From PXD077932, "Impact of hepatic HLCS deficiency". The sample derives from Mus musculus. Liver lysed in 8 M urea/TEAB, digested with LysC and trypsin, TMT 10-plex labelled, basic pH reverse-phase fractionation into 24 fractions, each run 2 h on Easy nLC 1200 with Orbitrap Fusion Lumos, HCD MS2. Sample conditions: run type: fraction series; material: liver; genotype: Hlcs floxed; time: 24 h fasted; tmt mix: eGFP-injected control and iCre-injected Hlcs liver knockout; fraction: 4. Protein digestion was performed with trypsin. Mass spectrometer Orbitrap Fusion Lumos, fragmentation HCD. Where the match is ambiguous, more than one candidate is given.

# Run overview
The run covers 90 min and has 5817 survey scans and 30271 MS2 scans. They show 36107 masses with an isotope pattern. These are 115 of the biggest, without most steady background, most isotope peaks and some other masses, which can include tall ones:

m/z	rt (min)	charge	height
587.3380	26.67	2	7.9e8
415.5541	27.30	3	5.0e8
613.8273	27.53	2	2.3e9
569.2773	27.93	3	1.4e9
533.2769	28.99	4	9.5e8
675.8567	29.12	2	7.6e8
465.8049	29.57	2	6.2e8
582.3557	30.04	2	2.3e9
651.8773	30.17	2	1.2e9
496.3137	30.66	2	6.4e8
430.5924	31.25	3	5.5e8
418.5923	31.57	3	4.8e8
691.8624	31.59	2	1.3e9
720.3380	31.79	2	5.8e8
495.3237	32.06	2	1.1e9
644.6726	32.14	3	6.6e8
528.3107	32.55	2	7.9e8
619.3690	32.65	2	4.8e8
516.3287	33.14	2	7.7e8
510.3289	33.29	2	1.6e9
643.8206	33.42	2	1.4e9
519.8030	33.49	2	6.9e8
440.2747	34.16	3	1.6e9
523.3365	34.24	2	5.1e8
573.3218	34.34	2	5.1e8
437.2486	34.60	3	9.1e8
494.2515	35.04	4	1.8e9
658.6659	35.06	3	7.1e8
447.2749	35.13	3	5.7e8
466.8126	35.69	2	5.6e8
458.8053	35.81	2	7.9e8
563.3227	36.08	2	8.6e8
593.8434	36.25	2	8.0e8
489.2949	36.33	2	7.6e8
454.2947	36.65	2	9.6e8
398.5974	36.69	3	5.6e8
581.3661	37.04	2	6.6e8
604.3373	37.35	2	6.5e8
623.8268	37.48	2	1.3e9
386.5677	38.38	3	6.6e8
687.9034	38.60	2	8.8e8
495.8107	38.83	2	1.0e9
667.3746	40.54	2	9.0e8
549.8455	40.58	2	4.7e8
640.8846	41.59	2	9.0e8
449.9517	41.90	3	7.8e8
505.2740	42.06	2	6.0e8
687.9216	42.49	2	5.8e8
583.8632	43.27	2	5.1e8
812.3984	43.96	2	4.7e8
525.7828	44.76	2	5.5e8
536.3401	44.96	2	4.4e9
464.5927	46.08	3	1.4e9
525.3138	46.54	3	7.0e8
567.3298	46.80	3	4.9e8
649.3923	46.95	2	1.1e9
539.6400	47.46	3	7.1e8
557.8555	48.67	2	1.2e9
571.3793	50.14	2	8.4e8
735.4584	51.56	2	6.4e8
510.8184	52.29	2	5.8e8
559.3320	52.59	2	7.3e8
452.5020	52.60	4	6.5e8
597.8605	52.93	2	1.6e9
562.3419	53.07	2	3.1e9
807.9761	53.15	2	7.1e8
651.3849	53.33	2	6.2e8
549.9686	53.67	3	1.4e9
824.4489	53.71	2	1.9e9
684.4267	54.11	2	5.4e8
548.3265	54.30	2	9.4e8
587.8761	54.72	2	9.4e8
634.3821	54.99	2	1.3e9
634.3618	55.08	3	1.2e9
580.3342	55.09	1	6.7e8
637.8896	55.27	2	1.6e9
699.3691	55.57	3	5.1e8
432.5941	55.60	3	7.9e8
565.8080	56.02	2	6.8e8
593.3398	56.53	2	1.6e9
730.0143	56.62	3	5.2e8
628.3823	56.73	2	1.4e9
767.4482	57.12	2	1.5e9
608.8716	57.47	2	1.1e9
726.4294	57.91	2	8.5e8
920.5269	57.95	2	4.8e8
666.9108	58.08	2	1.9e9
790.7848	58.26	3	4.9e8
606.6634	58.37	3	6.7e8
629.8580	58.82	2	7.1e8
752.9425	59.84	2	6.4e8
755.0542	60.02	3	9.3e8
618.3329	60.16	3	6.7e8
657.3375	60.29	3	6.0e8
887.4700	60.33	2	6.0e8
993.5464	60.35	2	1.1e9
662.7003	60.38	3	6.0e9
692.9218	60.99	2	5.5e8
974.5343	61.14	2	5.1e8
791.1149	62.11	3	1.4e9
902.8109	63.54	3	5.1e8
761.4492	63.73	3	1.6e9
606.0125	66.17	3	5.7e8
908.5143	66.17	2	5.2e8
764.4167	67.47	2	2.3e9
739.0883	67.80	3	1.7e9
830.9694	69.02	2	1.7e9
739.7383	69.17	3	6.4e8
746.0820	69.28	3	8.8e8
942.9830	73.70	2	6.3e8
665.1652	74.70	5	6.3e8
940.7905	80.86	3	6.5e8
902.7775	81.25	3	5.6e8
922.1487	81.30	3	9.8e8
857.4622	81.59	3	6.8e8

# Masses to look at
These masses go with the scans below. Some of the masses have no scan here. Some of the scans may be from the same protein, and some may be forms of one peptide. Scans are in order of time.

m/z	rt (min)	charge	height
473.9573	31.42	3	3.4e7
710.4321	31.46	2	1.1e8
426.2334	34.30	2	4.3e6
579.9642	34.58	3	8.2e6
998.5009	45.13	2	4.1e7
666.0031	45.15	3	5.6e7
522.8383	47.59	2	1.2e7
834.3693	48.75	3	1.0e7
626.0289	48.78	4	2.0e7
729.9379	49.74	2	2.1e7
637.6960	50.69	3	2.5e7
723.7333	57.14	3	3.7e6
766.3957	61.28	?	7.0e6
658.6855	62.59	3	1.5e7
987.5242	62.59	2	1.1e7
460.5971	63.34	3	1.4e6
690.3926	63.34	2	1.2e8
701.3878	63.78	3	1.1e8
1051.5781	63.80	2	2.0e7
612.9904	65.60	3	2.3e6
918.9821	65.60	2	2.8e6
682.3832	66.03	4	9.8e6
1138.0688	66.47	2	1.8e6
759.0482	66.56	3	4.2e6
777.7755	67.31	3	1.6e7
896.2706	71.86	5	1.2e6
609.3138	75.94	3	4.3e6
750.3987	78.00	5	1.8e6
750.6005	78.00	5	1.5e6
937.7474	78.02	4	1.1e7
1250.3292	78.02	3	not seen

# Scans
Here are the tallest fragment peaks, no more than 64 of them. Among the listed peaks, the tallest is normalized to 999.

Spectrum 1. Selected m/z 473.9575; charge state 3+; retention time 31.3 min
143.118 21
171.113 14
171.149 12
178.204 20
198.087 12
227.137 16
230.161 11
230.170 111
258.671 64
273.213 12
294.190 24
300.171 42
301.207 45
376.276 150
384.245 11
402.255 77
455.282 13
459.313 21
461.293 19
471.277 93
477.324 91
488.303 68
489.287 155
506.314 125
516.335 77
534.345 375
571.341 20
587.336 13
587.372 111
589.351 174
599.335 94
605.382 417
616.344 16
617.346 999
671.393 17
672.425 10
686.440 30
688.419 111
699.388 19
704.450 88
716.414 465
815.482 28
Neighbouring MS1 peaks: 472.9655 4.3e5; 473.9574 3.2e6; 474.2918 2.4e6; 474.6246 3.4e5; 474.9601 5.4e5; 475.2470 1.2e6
Assignment: (tmt)-ATSQVVAGTK(tmt)
Posterior probability: 99%
Other contenders: none in contention
Peaks accounted for: {"y1": 376.28, "y2": 477.32, "y3": 534.35, "y4": 605.38, "y5": 704.45, "b1": 301.21, "b2": 402.26, "b3": 489.29, "b4": 617.35, "b5": 716.41, "b6": 815.48, "y2-H2O": 459.31, "y2-H2O++": 230.16, "y3-H2O": 516.34, "y3-H2O++": 258.67, "y4-H2O": 587.37, "y4-H2O++": 294.19, "y5-H2O": 686.44, "b2-H2O": 384.25, "b3-H2O": 471.28, "b4-H2O": 599.34, "b5-NH3": 699.39, "a1": 273.21, "a3": 461.29, "a4": 589.35, "a5": 688.42, "VA-CO internal": 143.12, "VA internal": 171.11, "whole tag": 230.17}

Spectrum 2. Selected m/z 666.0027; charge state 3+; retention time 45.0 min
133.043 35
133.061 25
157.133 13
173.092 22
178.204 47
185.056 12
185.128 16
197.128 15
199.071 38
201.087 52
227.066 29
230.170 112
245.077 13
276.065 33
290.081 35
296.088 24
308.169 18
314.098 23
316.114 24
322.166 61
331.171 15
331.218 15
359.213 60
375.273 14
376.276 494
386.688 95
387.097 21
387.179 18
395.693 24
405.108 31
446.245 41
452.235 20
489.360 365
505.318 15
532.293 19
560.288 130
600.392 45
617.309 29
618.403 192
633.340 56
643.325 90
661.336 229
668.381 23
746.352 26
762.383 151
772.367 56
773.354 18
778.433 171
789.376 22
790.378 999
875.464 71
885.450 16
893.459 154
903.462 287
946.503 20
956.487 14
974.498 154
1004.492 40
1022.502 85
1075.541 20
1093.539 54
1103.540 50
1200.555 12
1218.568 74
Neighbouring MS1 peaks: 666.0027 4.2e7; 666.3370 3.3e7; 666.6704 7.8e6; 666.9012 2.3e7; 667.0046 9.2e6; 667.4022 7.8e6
Assignment: (tmt)-ESNTELAEDC(cam)EIK(tmt)
Posterior probability: 99%
Other contenders: none in contention
Peaks accounted for: {"y1": 376.28, "y2": 489.36, "y3": 618.40, "y4": 778.43, "y5": 893.46, "y6": 1022.50, "y7": 1093.54, "b1": 359.21, "b2": 446.25, "b3": 560.29, "b4": 661.34, "b5": 790.38, "b6": 903.46, "b7": 974.50, "b8": 1103.54, "b9": 1218.57, "y3-H2O": 600.39, "y6-H2O": 1004.49, "b4-H2O": 643.33, "b5-H2O": 772.37, "b5-NH3": 773.35, "b6-H2O": 885.45, "b7-H2O": 956.49, "b9-H2O": 1200.56, "a1": 331.22, "a3": 532.29, "a4": 633.34, "a5": 762.38, "a6": 875.46, "a7": 946.50, "a8": 1075.54, "LA-CO internal": 157.13, "AE-CO internal": 173.09, "LA internal": 185.13, "AE internal": 201.09, "ED-H2O internal": 227.07, "ED internal": 245.08, "DC(cam) internal": 276.07, "C(cam)E internal": 290.08, "AED internal": 316.11, "EDC(cam)-H2O internal": 387.10, "EDC(cam) internal": 405.11, "immonium C(cam)": 133.04, "whole tag": 230.17}

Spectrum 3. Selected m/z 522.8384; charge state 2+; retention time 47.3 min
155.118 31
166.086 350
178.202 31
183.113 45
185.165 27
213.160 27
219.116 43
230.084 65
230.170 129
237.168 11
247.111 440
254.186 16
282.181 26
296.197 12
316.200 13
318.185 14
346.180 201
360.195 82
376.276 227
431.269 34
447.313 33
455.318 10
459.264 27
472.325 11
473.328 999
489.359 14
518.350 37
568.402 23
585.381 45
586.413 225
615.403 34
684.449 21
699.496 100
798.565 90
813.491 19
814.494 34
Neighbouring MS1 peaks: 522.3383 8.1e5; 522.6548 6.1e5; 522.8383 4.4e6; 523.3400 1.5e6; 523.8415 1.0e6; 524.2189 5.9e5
Assignment: VM(ox)VILPK(tmt)
Posterior probability: 99%
Other contenders: none in contention
Peaks accounted for: {"y1": 376.28, "y2": 473.33, "y3": 586.41, "y4": 699.50, "y5": 798.57, "b2": 247.11, "b3": 346.18, "b4": 459.26, "y2-H2O": 455.32, "y3-H2O": 568.40, "b2-CH4SO": 183.11, "b3-CH4SO": 282.18, "a2": 219.12, "a3": 318.19, "a4": 431.27, "VI-CO internal": 185.17, "VI internal": 213.16, "M(ox)VI internal": 360.20, "whole tag": 230.17}

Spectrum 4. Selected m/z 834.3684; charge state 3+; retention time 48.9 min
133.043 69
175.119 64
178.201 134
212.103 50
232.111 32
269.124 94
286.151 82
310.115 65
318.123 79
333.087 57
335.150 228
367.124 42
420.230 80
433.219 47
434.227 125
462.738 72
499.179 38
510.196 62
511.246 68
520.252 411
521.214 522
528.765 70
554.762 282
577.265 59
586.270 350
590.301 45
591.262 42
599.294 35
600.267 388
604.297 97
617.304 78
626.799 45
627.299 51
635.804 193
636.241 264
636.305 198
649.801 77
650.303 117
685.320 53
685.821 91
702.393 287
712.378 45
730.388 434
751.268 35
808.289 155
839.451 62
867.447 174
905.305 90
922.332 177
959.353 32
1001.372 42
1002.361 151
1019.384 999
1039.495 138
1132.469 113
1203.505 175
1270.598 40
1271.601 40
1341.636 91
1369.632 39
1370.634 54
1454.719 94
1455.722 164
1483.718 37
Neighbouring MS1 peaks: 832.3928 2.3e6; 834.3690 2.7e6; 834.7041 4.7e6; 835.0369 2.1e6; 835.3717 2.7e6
Assignment: ERFPSLHGDC(cam)VALPNGDDGEC(cam)R
Posterior probability: 99%
Other contenders: none in contention
Peaks accounted for: {"y1": 175.12, "y2": 335.15, "y4": 521.21, "y5": 636.24, "y6": 751.27, "y7": 808.29, "y8": 922.33, "y9": 1019.38, "y9++": 510.20, "y10": 1132.47, "y11": 1203.51, "b2": 286.15, "b3": 433.22, "b5": 617.30, "b6": 730.39, "b7": 867.45, "b7++": 434.23, "b8++": 462.74, "b9": 1039.50, "b9++": 520.25, "b10++": 600.27, "b11++": 649.80, "b12": 1369.63, "b12++": 685.32, "y2-NH3": 318.12, "y5-NH3++": 310.12, "y8-NH3": 905.31, "y9-H2O": 1001.37, "y9-NH3": 1002.36, "b2-NH3": 269.12, "b5-H2O": 599.29, "b6-H2O": 712.38, "b9-H2O++": 511.25, "b10-H2O++": 591.26, "a6": 702.39, "a7": 839.45, "a12": 1341.64, "PN internal": 212.10, "GDC(cam) internal": 333.09, "PNGDD internal": 499.18, "immonium C(cam)": 133.04, "b11++ isotope": 650.30, "b12 isotope": 1370.63}

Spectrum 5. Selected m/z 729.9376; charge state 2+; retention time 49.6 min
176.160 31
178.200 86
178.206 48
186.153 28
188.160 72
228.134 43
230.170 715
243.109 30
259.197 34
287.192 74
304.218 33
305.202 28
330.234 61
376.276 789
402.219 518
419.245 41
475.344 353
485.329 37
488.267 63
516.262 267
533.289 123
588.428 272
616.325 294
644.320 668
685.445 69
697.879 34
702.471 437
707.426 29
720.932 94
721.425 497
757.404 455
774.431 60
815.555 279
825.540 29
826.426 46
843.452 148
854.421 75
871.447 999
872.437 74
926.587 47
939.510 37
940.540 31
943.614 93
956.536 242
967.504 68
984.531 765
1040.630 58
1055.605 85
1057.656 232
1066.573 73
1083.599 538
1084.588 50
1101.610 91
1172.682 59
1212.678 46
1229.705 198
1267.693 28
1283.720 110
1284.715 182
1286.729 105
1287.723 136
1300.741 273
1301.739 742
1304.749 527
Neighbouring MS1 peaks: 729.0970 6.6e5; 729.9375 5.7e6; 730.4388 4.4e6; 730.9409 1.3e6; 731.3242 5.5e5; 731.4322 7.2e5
Assignment: (tmt)-GDNQLNLVK(tmt)
Posterior probability: 99%
Other contenders: none in contention
Peaks accounted for: {"y1": 376.28, "y2": 475.34, "y3": 588.43, "y4": 702.47, "y5": 815.56, "y6": 943.61, "y7": 1057.66, "y8": 1172.68, "b1": 287.19, "b2": 402.22, "b3": 516.26, "b4": 644.32, "b5": 757.40, "b6": 871.45, "b7": 984.53, "b8": 1083.60, "y4-NH3": 685.45, "y6-NH3": 926.59, "y7-NH3": 1040.63, "b6-NH3": 854.42, "b7-NH3": 967.50, "b8-NH3": 1066.57, "a1": 259.20, "a3": 488.27, "a4": 616.33, "a6": 843.45, "a7": 956.54, "a8": 1055.61, "p-H2O++": 720.93, "p-NH3++": 721.43, "LN internal": 228.13, "NQ internal": 243.11, "whole tag": 230.17}

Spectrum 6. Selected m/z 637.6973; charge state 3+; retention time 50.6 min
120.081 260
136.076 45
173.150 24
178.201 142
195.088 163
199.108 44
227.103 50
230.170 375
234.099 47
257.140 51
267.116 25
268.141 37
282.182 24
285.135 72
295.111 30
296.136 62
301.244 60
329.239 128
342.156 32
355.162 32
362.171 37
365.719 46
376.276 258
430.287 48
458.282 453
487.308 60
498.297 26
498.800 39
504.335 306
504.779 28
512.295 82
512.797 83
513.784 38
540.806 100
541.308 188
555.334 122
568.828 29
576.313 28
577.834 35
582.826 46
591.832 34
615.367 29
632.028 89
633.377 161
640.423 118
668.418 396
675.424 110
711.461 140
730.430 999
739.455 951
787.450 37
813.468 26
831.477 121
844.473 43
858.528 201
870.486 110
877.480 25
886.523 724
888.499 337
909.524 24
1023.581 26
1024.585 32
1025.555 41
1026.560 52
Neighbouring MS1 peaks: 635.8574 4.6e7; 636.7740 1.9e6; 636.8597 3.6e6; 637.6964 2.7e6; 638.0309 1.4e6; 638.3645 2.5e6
Assignment: (tmt)-VEPLAFHGTPEQK(tmt)
Posterior probability: 99%
Other contenders: none in contention
Peaks accounted for: {"y1": 376.28, "y2": 504.34, "y3": 633.38, "y4": 730.43, "y4++": 365.72, "y5": 831.48, "y6": 888.50, "y7": 1025.56, "b1": 329.24, "b2": 458.28, "b3": 555.33, "b4": 668.42, "b5": 739.46, "b6": 886.52, "b7": 1023.58, "b7++": 512.30, "b8++": 540.81, "y2-NH3": 487.31, "y3-H2O": 615.37, "y5-H2O": 813.47, "y6-H2O": 870.49, "a1": 301.24, "a2": 430.29, "a4": 640.42, "a5": 711.46, "a6": 858.53, "HG internal": 195.09, "TP internal": 199.11, "EP internal": 227.10, "FH-CO internal": 257.14, "PLA internal": 282.18, "FH internal": 285.14, "HGT internal": 296.14, "FHG internal": 342.16, "PEQ internal": 355.16, "immonium F": 120.08, "whole tag": 230.17, "b7++ isotope": 512.80, "b7 isotope": 1024.59, "y7 isotope": 1026.56}

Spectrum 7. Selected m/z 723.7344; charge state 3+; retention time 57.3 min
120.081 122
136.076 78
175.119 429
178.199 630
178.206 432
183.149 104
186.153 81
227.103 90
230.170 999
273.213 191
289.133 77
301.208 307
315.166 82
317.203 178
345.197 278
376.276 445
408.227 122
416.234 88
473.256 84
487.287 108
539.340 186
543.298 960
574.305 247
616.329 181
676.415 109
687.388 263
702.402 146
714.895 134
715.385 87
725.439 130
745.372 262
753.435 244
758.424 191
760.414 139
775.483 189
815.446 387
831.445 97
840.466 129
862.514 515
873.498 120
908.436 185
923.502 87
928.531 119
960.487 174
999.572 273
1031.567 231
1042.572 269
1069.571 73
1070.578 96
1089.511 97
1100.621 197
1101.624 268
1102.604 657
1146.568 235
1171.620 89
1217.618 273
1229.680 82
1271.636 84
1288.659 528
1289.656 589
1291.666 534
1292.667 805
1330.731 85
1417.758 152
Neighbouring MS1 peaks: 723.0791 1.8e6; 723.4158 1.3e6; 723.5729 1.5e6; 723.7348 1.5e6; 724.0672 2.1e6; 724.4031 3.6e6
Assignment: (tmt)-SPEPISTQTHSVQILFR
Posterior probability: 99%
Other contenders: none in contention
Peaks accounted for: {"y1": 175.12, "y5": 676.42, "y6": 775.48, "y7": 862.51, "y8": 999.57, "y9": 1100.62, "b1": 317.20, "b3": 543.30, "b5": 753.44, "b6": 840.47, "b8": 1069.57, "b7-H2O": 923.50, "a5": 725.44, "SVQ internal": 315.17, "immonium F": 120.08, "whole tag": 230.17, "b8 isotope": 1070.58, "y9 isotope": 1101.62}
Probably mixed in: (tmt)-AWEEYYK(tmt) (2+), giving y1 376.28, b2 487.29, y2 539.34, b3 616.33, y3 702.40, b4 745.37, y4 831.45, b5 908.44, y5 960.49, y6 1146.57

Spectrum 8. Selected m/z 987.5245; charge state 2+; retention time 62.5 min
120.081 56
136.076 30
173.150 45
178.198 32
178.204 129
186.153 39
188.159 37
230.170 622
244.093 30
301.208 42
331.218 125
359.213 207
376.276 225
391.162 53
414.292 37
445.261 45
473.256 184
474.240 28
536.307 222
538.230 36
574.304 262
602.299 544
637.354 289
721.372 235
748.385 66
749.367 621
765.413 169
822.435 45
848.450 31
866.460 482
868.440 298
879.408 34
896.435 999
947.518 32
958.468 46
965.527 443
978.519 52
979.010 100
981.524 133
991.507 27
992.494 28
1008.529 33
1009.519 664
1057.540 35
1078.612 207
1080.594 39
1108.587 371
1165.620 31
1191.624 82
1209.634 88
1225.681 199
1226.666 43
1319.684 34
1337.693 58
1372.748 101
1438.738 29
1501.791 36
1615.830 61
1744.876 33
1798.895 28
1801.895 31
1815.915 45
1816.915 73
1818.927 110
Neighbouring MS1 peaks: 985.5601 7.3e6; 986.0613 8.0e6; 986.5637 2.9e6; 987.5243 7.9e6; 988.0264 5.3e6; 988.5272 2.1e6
Assignment: (tmt)-ENEFFIVTQTC(cam)K(tmt)
Posterior probability: 99%
Other contenders: none in contention
Peaks accounted for: {"y1": 376.28, "y2": 536.31, "y3": 637.35, "y4": 765.41, "y5": 866.46, "y6": 965.53, "y7": 1078.61, "y8": 1225.68, "y9": 1372.75, "y10": 1501.79, "y11": 1615.83, "b1": 359.21, "b2": 473.26, "b3": 602.30, "b4": 749.37, "b5": 896.44, "b6": 1009.52, "b7": 1108.59, "b8": 1209.63, "b9": 1337.69, "b10": 1438.74, "y4-NH3": 748.39, "y5-H2O": 848.45, "y6-H2O": 947.52, "b5-NH3": 879.41, "b6-H2O": 991.51, "b6-NH3": 992.49, "b8-H2O": 1191.62, "b9-H2O": 1319.68, "a1": 331.22, "a2": 445.26, "a3": 574.30, "a4": 721.37, "a5": 868.44, "a6": 981.52, "a7": 1080.59, "p-H2O++": 978.52, "p-NH3++": 979.01, "NE internal": 244.09, "NEF internal": 391.16, "NEFF internal": 538.23, "immonium F": 120.08, "whole tag": 230.17}

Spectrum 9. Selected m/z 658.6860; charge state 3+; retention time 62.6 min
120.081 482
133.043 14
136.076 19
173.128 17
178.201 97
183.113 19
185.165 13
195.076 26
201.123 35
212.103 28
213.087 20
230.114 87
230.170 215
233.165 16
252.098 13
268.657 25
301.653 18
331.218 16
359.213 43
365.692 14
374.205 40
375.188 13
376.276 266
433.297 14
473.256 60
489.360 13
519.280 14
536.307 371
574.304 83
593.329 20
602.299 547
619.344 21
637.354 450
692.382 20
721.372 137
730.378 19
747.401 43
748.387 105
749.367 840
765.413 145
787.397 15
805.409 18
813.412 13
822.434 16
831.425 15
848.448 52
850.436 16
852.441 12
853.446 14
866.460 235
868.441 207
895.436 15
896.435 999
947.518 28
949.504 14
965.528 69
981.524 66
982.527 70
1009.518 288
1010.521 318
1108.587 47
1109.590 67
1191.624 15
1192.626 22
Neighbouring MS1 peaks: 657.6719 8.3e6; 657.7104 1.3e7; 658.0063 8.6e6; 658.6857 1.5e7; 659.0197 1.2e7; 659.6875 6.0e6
The same neutral mass as scan 8, at another charge and at about the same time. Recurring here: that scan's b6, b7, y1, y2, y3, y4, y5 and y6.
Assignment: (tmt)-ENEFFIVTQTC(cam)K(tmt)
Posterior probability: 99%
Other contenders: none in contention
Peaks accounted for: {"y1": 376.28, "y2": 536.31, "y2++": 268.66, "y3": 637.35, "y4": 765.41, "y5": 866.46, "y6": 965.53, "b1": 359.21, "b2": 473.26, "b3": 602.30, "b4": 749.37, "b5": 896.44, "b6": 1009.52, "b7": 1108.59, "y2-NH3": 519.28, "y3-H2O": 619.34, "y4-H2O": 747.40, "y4-NH3": 748.39, "y4-H2O++": 374.21, "y5-H2O": 848.45, "y6-H2O": 947.52, "b8-H2O": 1191.62, "a1": 331.22, "a3": 574.30, "a4": 721.37, "a5": 868.44, "a6": 981.52, "VT-CO internal": 173.13, "VT-H2O internal": 183.11, "VT internal": 201.12, "TQ-H2O internal": 212.10, "TQ internal": 230.11, "immonium F": 120.08, "immonium C(cam)": 133.04, "whole tag": 230.17, "a6 isotope": 982.53, "b6 isotope": 1010.52}

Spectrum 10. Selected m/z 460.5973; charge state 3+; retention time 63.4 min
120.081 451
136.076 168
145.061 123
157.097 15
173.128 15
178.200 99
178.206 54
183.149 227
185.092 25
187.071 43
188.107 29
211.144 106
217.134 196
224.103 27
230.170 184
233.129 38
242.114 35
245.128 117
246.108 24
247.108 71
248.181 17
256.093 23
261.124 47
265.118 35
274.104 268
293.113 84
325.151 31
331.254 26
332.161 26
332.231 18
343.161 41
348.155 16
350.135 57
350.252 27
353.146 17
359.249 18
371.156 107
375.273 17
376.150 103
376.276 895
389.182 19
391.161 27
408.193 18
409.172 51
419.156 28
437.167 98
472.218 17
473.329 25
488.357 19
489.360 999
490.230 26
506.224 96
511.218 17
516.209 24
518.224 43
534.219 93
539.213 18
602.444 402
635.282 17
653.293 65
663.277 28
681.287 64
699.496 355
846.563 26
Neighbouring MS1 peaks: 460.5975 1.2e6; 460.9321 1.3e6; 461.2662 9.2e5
Assignment: SGEYPFPLIK(tmt)
Posterior probability: 99%
Other contenders: none in contention
Peaks accounted for: {"y1": 376.28, "y2": 489.36, "y3": 602.44, "y4": 699.50, "y4++": 350.25, "y5": 846.56, "b2": 145.06, "b3": 274.10, "b4": 437.17, "b5": 534.22, "b6": 681.29, "y1-NH3": 359.25, "b3-H2O": 256.09, "b4-H2O": 419.16, "b5-H2O": 516.21, "b6-H2O": 663.28, "a3": 246.11, "a4": 409.17, "a5": 506.22, "a6": 653.29, "PL-CO internal": 183.15, "GE internal": 187.07, "PL internal": 211.14, "PF-CO internal": 217.13, "YP-CO internal": 233.13, "PF internal": 245.13, "YP internal": 261.12, "EY-CO internal": 265.12, "EY internal": 293.11, "GEY internal": 350.14, "YPF internal": 408.19, "immonium F": 120.08, "immonium Y": 136.08, "whole tag": 230.17}

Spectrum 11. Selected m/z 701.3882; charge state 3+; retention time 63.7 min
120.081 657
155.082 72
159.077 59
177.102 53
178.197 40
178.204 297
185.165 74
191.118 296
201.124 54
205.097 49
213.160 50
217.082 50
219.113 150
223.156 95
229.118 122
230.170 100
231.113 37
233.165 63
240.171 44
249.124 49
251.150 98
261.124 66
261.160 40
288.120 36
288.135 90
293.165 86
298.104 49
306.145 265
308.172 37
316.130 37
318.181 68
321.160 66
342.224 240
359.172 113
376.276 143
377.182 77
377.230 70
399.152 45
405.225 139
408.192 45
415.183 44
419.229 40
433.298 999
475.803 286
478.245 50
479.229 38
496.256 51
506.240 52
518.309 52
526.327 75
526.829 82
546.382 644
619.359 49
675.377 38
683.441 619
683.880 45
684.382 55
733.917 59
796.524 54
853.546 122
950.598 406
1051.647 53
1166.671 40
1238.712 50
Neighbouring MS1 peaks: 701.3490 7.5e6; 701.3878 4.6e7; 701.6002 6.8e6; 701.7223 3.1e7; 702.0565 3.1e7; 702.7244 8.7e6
Assignment: AFTGFIVEADTPGIHIGK(tmt)
Posterior probability: 99%
Other contenders: none in contention
Peaks accounted for: {"y1": 376.28, "y2": 433.30, "y3": 546.38, "y4": 683.44, "y4++": 342.22, "y5": 796.52, "y6": 853.55, "y7": 950.60, "y7++": 475.80, "y8": 1051.65, "y8++": 526.33, "y9": 1166.67, "y10++": 619.36, "y11++": 683.88, "b2": 219.11, "b4": 377.18, "b4-H2O": 359.17, "b5-H2O": 506.24, "a2": 191.12, "PG internal": 155.08, "TG internal": 159.08, "GF-CO internal": 177.10, "IV-CO internal": 185.17, "VE-CO internal": 201.12, "GF internal": 205.10, "IV internal": 213.16, "DT internal": 217.08, "IH-CO internal": 223.16, "VE internal": 229.12, "FT-H2O internal": 231.11, "FI-CO internal": 233.17, "FT internal": 249.12, "IH internal": 251.15, "FI internal": 261.16, "ADT internal": 288.12, "FTG-H2O internal": 288.14, "FTG internal": 306.15, "GIH internal": 308.17, "GFI internal": 318.18, "PGIH internal": 405.23, "VEAD internal": 415.18, "TGFI internal": 419.23, "PGIHI internal": 518.31, "immonium F": 120.08, "whole tag": 230.17, "y8++ isotope": 526.83, "y11++ isotope": 684.38}

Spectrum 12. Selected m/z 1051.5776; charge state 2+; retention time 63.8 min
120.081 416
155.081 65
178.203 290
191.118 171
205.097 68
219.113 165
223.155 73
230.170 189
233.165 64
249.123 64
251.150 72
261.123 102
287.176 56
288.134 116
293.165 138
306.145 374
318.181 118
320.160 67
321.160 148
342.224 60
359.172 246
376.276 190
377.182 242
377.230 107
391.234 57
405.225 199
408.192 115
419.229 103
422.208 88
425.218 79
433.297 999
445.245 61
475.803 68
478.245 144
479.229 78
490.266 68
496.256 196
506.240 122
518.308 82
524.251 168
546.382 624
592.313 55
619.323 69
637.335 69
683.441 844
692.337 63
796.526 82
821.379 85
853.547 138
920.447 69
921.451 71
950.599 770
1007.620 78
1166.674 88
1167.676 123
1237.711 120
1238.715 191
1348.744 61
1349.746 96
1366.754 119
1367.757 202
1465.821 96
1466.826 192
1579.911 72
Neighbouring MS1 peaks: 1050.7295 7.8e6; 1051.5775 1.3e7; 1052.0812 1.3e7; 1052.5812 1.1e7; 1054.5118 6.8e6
The same neutral mass as scan 11, at another charge and at about the same time. Recurring here: that scan's y1, y2, y3, y4, y5, y6, y7 and y9.
Assignment: AFTGFIVEADTPGIHIGK(tmt)
Posterior probability: 99%
Other contenders: none in contention
Peaks accounted for: {"y1": 376.28, "y2": 433.30, "y3": 546.38, "y4": 683.44, "y5": 796.53, "y6": 853.55, "y7": 950.60, "y9": 1166.67, "y10": 1237.71, "y11": 1366.75, "y12": 1465.82, "b2": 219.11, "b3": 320.16, "b4": 377.18, "b5": 524.25, "b6": 637.34, "y11-H2O": 1348.74, "b4-H2O": 359.17, "b5-H2O": 506.24, "b6-H2O": 619.32, "a2": 191.12, "a5": 496.26, "PG internal": 155.08, "GF internal": 205.10, "IH-CO internal": 223.16, "FT internal": 249.12, "IH internal": 251.15, "FTG-H2O internal": 288.13, "FTG internal": 306.15, "GFI internal": 318.18, "PGIH internal": 405.23, "TGFI internal": 419.23, "PGIHI internal": 518.31, "immonium F": 120.08, "whole tag": 230.17, "y9 isotope": 1167.68, "y11-H2O isotope": 1349.75}

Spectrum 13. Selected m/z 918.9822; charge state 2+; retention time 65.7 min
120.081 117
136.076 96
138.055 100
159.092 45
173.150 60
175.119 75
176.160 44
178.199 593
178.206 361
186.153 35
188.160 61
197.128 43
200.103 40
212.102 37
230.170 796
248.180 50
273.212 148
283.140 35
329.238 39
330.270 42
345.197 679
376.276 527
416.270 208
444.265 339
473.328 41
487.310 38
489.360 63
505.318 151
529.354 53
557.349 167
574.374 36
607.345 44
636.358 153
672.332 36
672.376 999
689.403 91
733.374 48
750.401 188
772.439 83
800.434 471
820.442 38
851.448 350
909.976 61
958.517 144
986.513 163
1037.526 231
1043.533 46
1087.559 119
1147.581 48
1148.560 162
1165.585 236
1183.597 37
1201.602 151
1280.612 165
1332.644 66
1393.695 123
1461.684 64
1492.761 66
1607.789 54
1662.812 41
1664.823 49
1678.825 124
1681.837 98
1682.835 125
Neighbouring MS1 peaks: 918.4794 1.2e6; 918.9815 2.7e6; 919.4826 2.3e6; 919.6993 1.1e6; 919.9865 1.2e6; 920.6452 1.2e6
Assignment: (tmt)-DVLDQWTNMEK(tmt)
Posterior probability: 99%
Other contenders: none in contention
Peaks accounted for: {"y1": 376.28, "y2": 505.32, "y3": 636.36, "y4": 750.40, "y5": 851.45, "y6": 1037.53, "y7": 1165.59, "y8": 1280.61, "y9": 1393.70, "y10": 1492.76, "b1": 345.20, "b2": 444.27, "b3": 557.35, "b4": 672.38, "b5": 800.43, "b6": 986.51, "b7": 1087.56, "b8": 1201.60, "b9": 1332.64, "b10": 1461.68, "y2-H2O": 487.31, "y4-NH3": 733.37, "y7-H2O": 1147.58, "y7-NH3": 1148.56, "b8-H2O": 1183.60, "a2": 416.27, "a3": 529.35, "a5": 772.44, "a6": 958.52, "p-H2O++": 909.98, "immonium W": 159.09, "whole tag": 230.17}

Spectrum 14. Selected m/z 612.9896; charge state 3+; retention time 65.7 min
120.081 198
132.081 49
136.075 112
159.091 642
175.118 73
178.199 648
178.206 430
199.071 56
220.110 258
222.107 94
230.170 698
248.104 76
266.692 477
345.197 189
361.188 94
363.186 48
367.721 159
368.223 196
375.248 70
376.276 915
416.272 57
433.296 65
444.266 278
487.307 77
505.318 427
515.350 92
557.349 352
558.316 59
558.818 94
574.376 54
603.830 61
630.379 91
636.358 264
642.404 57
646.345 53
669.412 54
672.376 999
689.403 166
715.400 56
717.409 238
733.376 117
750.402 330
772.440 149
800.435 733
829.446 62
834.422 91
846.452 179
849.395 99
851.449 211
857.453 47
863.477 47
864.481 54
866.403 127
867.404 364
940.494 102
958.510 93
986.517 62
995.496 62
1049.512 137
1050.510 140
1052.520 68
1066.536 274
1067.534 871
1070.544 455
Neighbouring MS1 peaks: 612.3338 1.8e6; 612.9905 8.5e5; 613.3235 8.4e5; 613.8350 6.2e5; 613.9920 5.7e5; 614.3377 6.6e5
The same neutral mass as scan 13, in a different charge state and at about the same time. The peaks in common include that scan's b4, b5, b6, y1, y2, y3, y4 and y5.
Assignment: (tmt)-DVLDQWTNMEK(tmt)
Posterior probability: 99%
Other contenders: none in contention
Peaks accounted for: {"y1": 376.28, "y2": 505.32, "y3": 636.36, "y4": 750.40, "y5": 851.45, "b1": 345.20, "b2": 444.27, "b3": 557.35, "b4": 672.38, "b5": 800.44, "b6": 986.52, "y2-H2O": 487.31, "y4-NH3": 733.38, "y5-NH3": 834.42, "b7-NH3": 1070.54, "a2": 416.27, "a5": 772.44, "immonium W": 159.09, "whole tag": 230.17}

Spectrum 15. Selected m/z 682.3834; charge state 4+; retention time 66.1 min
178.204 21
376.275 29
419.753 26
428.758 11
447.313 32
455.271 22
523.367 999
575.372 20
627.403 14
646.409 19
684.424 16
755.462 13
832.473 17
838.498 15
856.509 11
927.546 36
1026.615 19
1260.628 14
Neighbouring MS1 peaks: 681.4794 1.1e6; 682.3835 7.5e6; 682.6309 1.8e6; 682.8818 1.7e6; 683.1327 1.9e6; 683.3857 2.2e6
Assignment: (tmt)-LVGQGATAVLLDVPDSEGEAQAK(tmt)
Posterior probability: 99%
Other contenders: none in contention
Peaks accounted for: {"y1": 376.28, "y2": 447.31, "y3": 575.37, "y4": 646.41, "y6": 832.47, "y10": 1260.63, "b4": 627.40, "b5": 684.42, "b6": 755.46, "b7": 856.51, "b8": 927.55, "b9": 1026.62, "b7-H2O": 838.50}

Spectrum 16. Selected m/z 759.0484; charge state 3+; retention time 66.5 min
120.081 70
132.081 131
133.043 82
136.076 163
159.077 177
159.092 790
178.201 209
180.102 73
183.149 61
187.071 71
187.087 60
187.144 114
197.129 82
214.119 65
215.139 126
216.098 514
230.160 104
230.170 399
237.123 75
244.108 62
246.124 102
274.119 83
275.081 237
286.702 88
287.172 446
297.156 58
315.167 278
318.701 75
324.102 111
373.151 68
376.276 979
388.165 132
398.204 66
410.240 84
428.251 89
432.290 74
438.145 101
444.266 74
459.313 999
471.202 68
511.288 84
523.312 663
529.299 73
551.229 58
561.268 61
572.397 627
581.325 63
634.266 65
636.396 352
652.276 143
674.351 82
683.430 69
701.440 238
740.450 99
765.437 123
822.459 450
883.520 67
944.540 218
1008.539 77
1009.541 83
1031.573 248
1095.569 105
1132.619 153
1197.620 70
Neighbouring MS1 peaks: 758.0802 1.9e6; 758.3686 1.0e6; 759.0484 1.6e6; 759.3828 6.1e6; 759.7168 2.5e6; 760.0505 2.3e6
Assignment: TGGVLTYC(cam)NLTSWGELM(ox)K(tmt)
Posterior probability: 99%
Other contenders: none in contention
Peaks accounted for: {"y1": 376.28, "y2": 523.31, "y3": 636.40, "y3++": 318.70, "y4": 765.44, "y5": 822.46, "y6": 1008.54, "y7": 1095.57, "b2": 159.08, "b3": 216.10, "b4": 315.17, "b5": 428.25, "b6": 529.30, "y2-CH4SO": 459.31, "y3-CH4SO": 572.40, "y3-CH4SO++": 286.70, "y4-CH4SO": 701.44, "y6-CH4SO": 944.54, "y7-CH4SO": 1031.57, "y8-CH4SO": 1132.62, "b4-H2O": 297.16, "b5-H2O": 410.24, "b6-H2O": 511.29, "b7-H2O": 674.35, "a4": 287.17, "GE internal": 187.07, "LT-CO internal": 187.14, "LT-H2O internal": 197.13, "GGV internal": 214.12, "LT internal": 215.14, "WG internal": 244.11, "SW-CO internal": 246.12, "SW internal": 274.12, "C(cam)N internal": 275.08, "YC(cam) internal": 324.10, "WGE internal": 373.15, "C(cam)NL internal": 388.17, "YC(cam)N internal": 438.15, "YC(cam)NL internal": 551.23, "immonium C(cam)": 133.04, "immonium Y": 136.08, "immonium W": 159.09, "whole tag": 230.17, "y6 isotope": 1009.54}

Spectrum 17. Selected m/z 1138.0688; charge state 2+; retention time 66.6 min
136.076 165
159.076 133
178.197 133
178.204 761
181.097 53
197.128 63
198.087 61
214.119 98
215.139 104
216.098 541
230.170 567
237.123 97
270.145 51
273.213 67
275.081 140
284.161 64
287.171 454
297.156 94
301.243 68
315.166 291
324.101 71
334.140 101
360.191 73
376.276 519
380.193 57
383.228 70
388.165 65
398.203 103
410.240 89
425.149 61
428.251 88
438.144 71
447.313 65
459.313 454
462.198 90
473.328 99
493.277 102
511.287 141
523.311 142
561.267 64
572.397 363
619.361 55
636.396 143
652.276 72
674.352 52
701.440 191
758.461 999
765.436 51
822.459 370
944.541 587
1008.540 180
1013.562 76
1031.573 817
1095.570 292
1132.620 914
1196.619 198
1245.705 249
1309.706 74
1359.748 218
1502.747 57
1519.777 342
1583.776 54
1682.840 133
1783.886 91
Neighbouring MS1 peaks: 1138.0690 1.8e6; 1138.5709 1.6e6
Same neutral mass as scan 16, at another charge and at about the same time. Recurring here: that scan's b5, y1, y2, y3, y4, y5, y6 and y7.
Assignment: TGGVLTYC(cam)NLTSWGELM(ox)K(tmt)
Posterior probability: 99%
Other contenders: none in contention
Peaks accounted for: {"y1": 376.28, "y2": 523.31, "y3": 636.40, "y4": 765.44, "y5": 822.46, "y6": 1008.54, "y7": 1095.57, "y8": 1196.62, "y9": 1309.71, "y11": 1583.78, "b2": 159.08, "b3": 216.10, "b4": 315.17, "b5": 428.25, "y2-CH4SO": 459.31, "y3-CH4SO": 572.40, "y4-CH4SO": 701.44, "y5-CH4SO": 758.46, "y6-CH4SO": 944.54, "y7-CH4SO": 1031.57, "y8-CH4SO": 1132.62, "y9-CH4SO": 1245.71, "y10-CH4SO": 1359.75, "y11-CH4SO": 1519.78, "y12-CH4SO": 1682.84, "y13-CH4SO": 1783.89, "b3-H2O": 198.09, "b4-H2O": 297.16, "b5-H2O": 410.24, "b6-H2O": 511.29, "b7-H2O": 674.35, "a4": 287.17, "GGV internal": 214.12, "C(cam)NL internal": 388.17, "TYC(cam) internal": 425.15, "YC(cam)N internal": 438.14, "immonium Y": 136.08, "whole tag": 230.17}

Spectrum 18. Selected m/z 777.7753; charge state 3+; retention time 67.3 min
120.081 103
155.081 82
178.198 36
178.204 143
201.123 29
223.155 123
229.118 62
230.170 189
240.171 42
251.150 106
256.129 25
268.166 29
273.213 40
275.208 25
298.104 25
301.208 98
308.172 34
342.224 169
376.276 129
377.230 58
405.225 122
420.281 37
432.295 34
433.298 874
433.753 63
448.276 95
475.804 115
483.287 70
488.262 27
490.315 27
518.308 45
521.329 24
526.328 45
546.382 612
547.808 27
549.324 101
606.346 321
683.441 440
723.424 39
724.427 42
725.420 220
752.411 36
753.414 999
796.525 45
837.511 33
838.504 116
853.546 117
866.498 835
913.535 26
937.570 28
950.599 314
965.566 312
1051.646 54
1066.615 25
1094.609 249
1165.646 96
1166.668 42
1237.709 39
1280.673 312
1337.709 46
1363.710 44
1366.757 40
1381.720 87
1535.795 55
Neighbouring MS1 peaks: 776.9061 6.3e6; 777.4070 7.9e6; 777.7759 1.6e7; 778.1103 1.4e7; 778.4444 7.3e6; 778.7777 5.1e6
Against scan 11, this peptide measures about 229.16 Da heavier. The peaks in common include that scan's y4++, y5, y6, y7, y7++, y8, y8++ and y9. Shifted by that mass: scan 11's b2 to 448.28, b4 to 606.35.
Assignment: (tmt)-AFTGFIVEADTPGIHIGK(tmt)
Posterior probability: 99%
Other contenders: none in contention
Peaks accounted for: {"y1": 376.28, "y2": 433.30, "y3": 546.38, "y4": 683.44, "y4++": 342.22, "y5": 796.53, "y6": 853.55, "y7": 950.60, "y7++": 475.80, "y8": 1051.65, "y8++": 526.33, "y9": 1166.67, "y10": 1237.71, "y11": 1366.76, "b1": 301.21, "b2": 448.28, "b3": 549.32, "b4": 606.35, "b5": 753.41, "b6": 866.50, "b7": 965.57, "b8": 1094.61, "b9": 1165.65, "b10": 1280.67, "b11": 1381.72, "b13": 1535.80, "b11-H2O": 1363.71, "a1": 273.21, "a2": 420.28, "a3": 521.33, "a5": 725.42, "a6": 838.50, "a7": 937.57, "a8": 1066.62, "PG internal": 155.08, "VE-CO internal": 201.12, "IH-CO internal": 223.16, "VE internal": 229.12, "IH internal": 251.15, "TPG internal": 256.13, "PGI internal": 268.17, "GIH internal": 308.17, "PGIH internal": 405.23, "PGIHI internal": 518.31, "immonium F": 120.08, "whole tag": 230.17}

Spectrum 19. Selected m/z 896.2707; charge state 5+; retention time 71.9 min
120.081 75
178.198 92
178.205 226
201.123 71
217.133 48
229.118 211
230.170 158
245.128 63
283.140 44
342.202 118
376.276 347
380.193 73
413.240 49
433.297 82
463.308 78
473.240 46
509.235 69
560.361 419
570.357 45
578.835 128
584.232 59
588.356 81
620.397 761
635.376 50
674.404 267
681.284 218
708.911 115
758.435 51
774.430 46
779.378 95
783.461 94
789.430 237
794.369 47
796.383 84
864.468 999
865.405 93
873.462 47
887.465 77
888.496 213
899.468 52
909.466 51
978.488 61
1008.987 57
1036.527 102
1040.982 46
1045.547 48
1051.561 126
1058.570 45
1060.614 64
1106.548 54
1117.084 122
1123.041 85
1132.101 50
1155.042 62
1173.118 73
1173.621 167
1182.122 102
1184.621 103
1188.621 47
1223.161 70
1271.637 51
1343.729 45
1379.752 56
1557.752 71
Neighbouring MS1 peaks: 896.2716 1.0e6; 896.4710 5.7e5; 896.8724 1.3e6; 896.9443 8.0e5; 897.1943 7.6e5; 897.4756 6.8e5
Assignment: ILDENGATLPPGQEGDIALQVLPERPFGLFTHYVDNPSK(tmt)
Posterior probability: 90%
Other contenders: none in contention
Peaks accounted for: {"y1": 376.28, "y2": 463.31, "y3": 560.36, "y4": 674.40, "y5": 789.43, "y6": 888.50, "y7": 1051.56, "y8": 1188.62, "y17++": 1117.08, "y18++": 1173.62, "y19++": 1223.16, "y21++": 1343.73, "b3": 342.20, "b8-H2O": 796.38, "b9-H2O": 909.47, "PGQ internal": 283.14, "PPGQ internal": 380.19, "DIAL internal": 413.24, "PPGQE internal": 509.24, "PGQEGD internal": 584.23, "immonium F": 120.08, "whole tag": 230.17}

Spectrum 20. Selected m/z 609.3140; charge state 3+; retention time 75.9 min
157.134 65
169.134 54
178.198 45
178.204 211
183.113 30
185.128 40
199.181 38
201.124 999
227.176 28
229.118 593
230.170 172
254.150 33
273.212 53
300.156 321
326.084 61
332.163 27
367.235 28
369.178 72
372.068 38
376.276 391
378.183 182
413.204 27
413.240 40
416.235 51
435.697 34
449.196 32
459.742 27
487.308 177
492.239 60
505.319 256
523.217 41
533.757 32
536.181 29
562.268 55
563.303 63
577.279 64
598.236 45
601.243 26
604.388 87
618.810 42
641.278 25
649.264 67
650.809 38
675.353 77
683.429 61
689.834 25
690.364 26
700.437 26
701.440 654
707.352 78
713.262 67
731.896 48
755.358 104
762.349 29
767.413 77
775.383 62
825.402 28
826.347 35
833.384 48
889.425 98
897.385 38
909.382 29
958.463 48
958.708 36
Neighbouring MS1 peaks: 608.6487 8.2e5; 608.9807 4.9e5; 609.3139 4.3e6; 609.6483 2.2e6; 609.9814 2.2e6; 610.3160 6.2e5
Assignment: unassigned

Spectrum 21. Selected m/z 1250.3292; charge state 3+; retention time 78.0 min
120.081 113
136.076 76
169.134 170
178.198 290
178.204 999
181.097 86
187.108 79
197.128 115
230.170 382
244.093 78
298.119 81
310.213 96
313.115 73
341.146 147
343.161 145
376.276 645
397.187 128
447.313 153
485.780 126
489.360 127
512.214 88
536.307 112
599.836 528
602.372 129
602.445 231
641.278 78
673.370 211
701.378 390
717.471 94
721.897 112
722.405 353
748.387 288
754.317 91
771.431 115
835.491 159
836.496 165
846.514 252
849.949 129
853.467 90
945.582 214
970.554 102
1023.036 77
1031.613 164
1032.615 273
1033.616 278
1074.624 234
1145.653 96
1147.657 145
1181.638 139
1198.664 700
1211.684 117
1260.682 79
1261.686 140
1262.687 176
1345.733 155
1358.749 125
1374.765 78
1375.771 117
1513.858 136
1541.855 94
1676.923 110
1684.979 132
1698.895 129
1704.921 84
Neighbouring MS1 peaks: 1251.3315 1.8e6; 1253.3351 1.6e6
Assignment: (tmt)-RAEDGIVLDFPVYPTFPQDFHEVEDLIK(tmt) isolated at M+1
Posterior probability: 99%
Other contenders: none in contention
Peaks accounted for: {"y1": 376.28, "y2": 489.36, "y3": 602.45, "y4": 717.47, "y5": 846.51, "y6": 945.58, "y7": 1074.62, "y8": 1211.68, "y9": 1358.75, "y12": 1698.90, "y12++": 849.95, "b4": 701.38, "b7": 970.55, "b7++": 485.78, "b9": 1198.66, "b9++": 599.84, "b10": 1345.73, "b10++": 673.37, "b11++": 721.90, "b12": 1541.86, "b12++": 771.43, "b13": 1704.92, "b6-H2O": 853.47, "b9-NH3": 1181.64, "a12": 1513.86, "a13": 1676.92, "PV-CO internal": 169.13, "PV internal": 197.13, "QD internal": 244.09, "PQD internal": 341.15, "PQDFHE internal": 754.32, "immonium F": 120.08, "immonium Y": 136.08, "whole tag": 230.17, "b11++ isotope": 722.41}

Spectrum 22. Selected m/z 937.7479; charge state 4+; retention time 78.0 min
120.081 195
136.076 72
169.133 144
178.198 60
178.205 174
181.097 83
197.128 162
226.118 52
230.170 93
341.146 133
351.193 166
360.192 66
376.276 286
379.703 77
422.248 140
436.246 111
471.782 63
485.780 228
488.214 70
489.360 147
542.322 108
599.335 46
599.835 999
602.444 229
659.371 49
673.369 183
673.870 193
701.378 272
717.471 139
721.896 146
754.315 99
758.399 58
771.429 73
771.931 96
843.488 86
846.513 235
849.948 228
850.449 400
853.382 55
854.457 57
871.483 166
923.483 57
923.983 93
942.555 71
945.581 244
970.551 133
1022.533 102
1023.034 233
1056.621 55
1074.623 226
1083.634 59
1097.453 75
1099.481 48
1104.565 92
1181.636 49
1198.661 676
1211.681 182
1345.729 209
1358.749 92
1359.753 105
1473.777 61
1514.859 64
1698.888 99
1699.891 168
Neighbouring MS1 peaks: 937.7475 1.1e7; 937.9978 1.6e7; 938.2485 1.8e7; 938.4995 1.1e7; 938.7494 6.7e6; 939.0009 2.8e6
Assignment: (tmt)-RAEDGIVLDFPVYPTFPQDFHEVEDLIK(tmt)
Posterior probability: 99%
Other contenders: none in contention
Peaks accounted for: {"y1": 376.28, "y2": 489.36, "y3": 602.44, "y4": 717.47, "y5": 846.51, "y6": 945.58, "y7": 1074.62, "y8": 1211.68, "y9": 1358.75, "y10": 1473.78, "y12": 1698.89, "y12++": 849.95, "y13++": 923.48, "y15++": 1022.53, "b4": 701.38, "b4++": 351.19, "b5": 758.40, "b5++": 379.70, "b6": 871.48, "b6++": 436.25, "b7": 970.55, "b7++": 485.78, "b8": 1083.63, "b8++": 542.32, "b9": 1198.66, "b9++": 599.84, "b10": 1345.73, "b10++": 673.37, "b11++": 721.90, "b12++": 771.43, "y7-H2O": 1056.62, "b6-NH3": 854.46, "b9-NH3": 1181.64, "a6": 843.49, "a7": 942.56, "PV-CO internal": 169.13, "PV internal": 197.13, "PQ internal": 226.12, "PQD internal": 341.15, "PVY internal": 360.19, "FPQD internal": 488.21, "PQDFHE internal": 754.32, "immonium F": 120.08, "immonium Y": 136.08, "whole tag": 230.17, "b10++ isotope": 673.87, "b12++ isotope": 771.93, "y12++ isotope": 850.45, "y13++ isotope": 923.98, "y15++ isotope": 1023.03, "y9 isotope": 1359.75, "y12 isotope": 1699.89}

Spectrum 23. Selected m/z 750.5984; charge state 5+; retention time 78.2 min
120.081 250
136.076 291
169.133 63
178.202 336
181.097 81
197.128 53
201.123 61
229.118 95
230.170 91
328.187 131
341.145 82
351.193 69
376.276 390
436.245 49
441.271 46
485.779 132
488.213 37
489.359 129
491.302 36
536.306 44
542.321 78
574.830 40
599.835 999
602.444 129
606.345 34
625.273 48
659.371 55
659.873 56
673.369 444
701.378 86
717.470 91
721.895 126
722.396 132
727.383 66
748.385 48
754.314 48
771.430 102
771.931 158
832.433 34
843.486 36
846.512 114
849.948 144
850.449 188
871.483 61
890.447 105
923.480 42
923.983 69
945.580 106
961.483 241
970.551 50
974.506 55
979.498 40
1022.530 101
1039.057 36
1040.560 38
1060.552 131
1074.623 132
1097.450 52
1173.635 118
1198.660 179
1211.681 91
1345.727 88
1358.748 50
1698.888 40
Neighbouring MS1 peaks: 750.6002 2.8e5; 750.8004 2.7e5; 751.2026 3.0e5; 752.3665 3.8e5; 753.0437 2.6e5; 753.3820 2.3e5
Assignment: (tmt)-RAEDGIVLDFPVYPTFPQDFHEVEDLIK(tmt) isolated at M+1
Posterior probability: 99%
Other contenders: none in contention
Peaks accounted for: {"y1": 376.28, "y2": 489.36, "y3": 602.44, "y4": 717.47, "y5": 846.51, "y6": 945.58, "y7": 1074.62, "y8": 1211.68, "y8++": 606.35, "y9": 1358.75, "y12": 1698.89, "y12++": 849.95, "y13++": 923.48, "y15++": 1022.53, "b4": 701.38, "b4++": 351.19, "b6": 871.48, "b6++": 436.25, "b7": 970.55, "b7++": 485.78, "b8++": 542.32, "b9": 1198.66, "b9++": 599.84, "b10": 1345.73, "b10++": 673.37, "b11++": 721.90, "b12++": 771.43, "a6": 843.49, "PV-CO internal": 169.13, "PV internal": 197.13, "LD-CO internal": 201.12, "LD internal": 229.12, "VLD internal": 328.19, "PQD internal": 341.15, "IVLD internal": 441.27, "FPQD internal": 488.21, "PQDFH internal": 625.27, "PQDFHE internal": 754.31, "immonium F": 120.08, "immonium Y": 136.08, "whole tag": 230.17, "b11++ isotope": 722.40, "b12++ isotope": 771.93, "y12++ isotope": 850.45, "y13++ isotope": 923.98}

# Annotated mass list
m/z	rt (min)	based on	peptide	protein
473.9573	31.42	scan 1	(tmt)-ATSQVVAGTK(tmt)	Kng1
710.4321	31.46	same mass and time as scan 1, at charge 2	(tmt)-ATSQVVAGTK(tmt)	Kng1
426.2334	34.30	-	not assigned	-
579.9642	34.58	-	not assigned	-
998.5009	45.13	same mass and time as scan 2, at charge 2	(tmt)-ESNTELAEDC(cam)EIK(tmt)	Kng1
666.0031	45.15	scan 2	(tmt)-ESNTELAEDC(cam)EIK(tmt)	Kng1
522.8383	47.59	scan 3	VM(ox)VILPK(tmt)	Acsm3
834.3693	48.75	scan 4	ERFPSLHGDC(cam)VALPNGDDGEC(cam)R	Kng1
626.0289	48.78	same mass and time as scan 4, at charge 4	ERFPSLHGDC(cam)VALPNGDDGEC(cam)R	Kng1
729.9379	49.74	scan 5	(tmt)-GDNQLNLVK(tmt)	Iars1
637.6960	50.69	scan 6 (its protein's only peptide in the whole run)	(tmt)-VEPLAFHGTPEQK(tmt)	Hexa (rests on one peptide)
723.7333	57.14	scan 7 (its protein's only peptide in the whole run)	(tmt)-SPEPISTQTHSVQILFR	Masp1 (rests on one peptide)
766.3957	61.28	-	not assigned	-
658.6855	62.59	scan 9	(tmt)-ENEFFIVTQTC(cam)K(tmt)	Kng1
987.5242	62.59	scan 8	(tmt)-ENEFFIVTQTC(cam)K(tmt)	Kng1
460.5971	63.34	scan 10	SGEYPFPLIK(tmt)	Acadm
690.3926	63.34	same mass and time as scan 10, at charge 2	SGEYPFPLIK(tmt)	Acadm
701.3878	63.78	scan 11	AFTGFIVEADTPGIHIGK(tmt)	Acadm
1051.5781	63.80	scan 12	AFTGFIVEADTPGIHIGK(tmt)	Acadm
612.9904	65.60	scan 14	(tmt)-DVLDQWTNMEK(tmt)	Acsm3
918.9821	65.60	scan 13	(tmt)-DVLDQWTNMEK(tmt)	Acsm3
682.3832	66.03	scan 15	(tmt)-LVGQGATAVLLDVPDSEGEAQAK(tmt)	Hsd17b10
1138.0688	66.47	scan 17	TGGVLTYC(cam)NLTSWGELM(ox)K(tmt)	Gamt
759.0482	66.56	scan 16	TGGVLTYC(cam)NLTSWGELM(ox)K(tmt)	Gamt
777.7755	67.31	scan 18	(tmt)-AFTGFIVEADTPGIHIGK(tmt)	Acadm
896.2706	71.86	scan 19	ILDENGATLPPGQEGDIALQVLPERPFGLFTHYVDNPSK(tmt)	Acsm3
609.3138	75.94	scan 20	not assigned	-
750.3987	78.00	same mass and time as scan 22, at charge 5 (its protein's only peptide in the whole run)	(tmt)-RAEDGIVLDFPVYPTFPQDFHEVEDLIK(tmt)	Pbld1 (rests on one peptide)
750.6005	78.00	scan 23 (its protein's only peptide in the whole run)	(tmt)-RAEDGIVLDFPVYPTFPQDFHEVEDLIK(tmt) isolated at M+1	Pbld1 (rests on one peptide)
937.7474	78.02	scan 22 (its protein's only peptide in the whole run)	(tmt)-RAEDGIVLDFPVYPTFPQDFHEVEDLIK(tmt)	Pbld1 (rests on one peptide)
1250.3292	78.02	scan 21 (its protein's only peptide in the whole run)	(tmt)-RAEDGIVLDFPVYPTFPQDFHEVEDLIK(tmt) isolated at M+1	Pbld1 (rests on one peptide)

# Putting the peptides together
- Scans 1, 2, 4, 8 and 9: 4 peptides of Kininogen-1 (Kng1, O08677). These scans cover residues 115-126, 208-229, 306-315 and 330-342 of its 661 residues.
- Scans 3, 13, 14 and 19: 3 peptides of Acyl-coenzyme A synthetase ACSM3, mitochondrial (Acsm3, Q3UNX5). These scans cover residues 57-67, 117-123 and 403-441 of its 580 residues.
- Scans 10, 11, 12 and 18: 2 peptides of Medium-chain specific acyl-CoA dehydrogenase, mitochondrial (Acadm, P45952). These scans cover residues 70-79 and 218-235 of its 421 residues.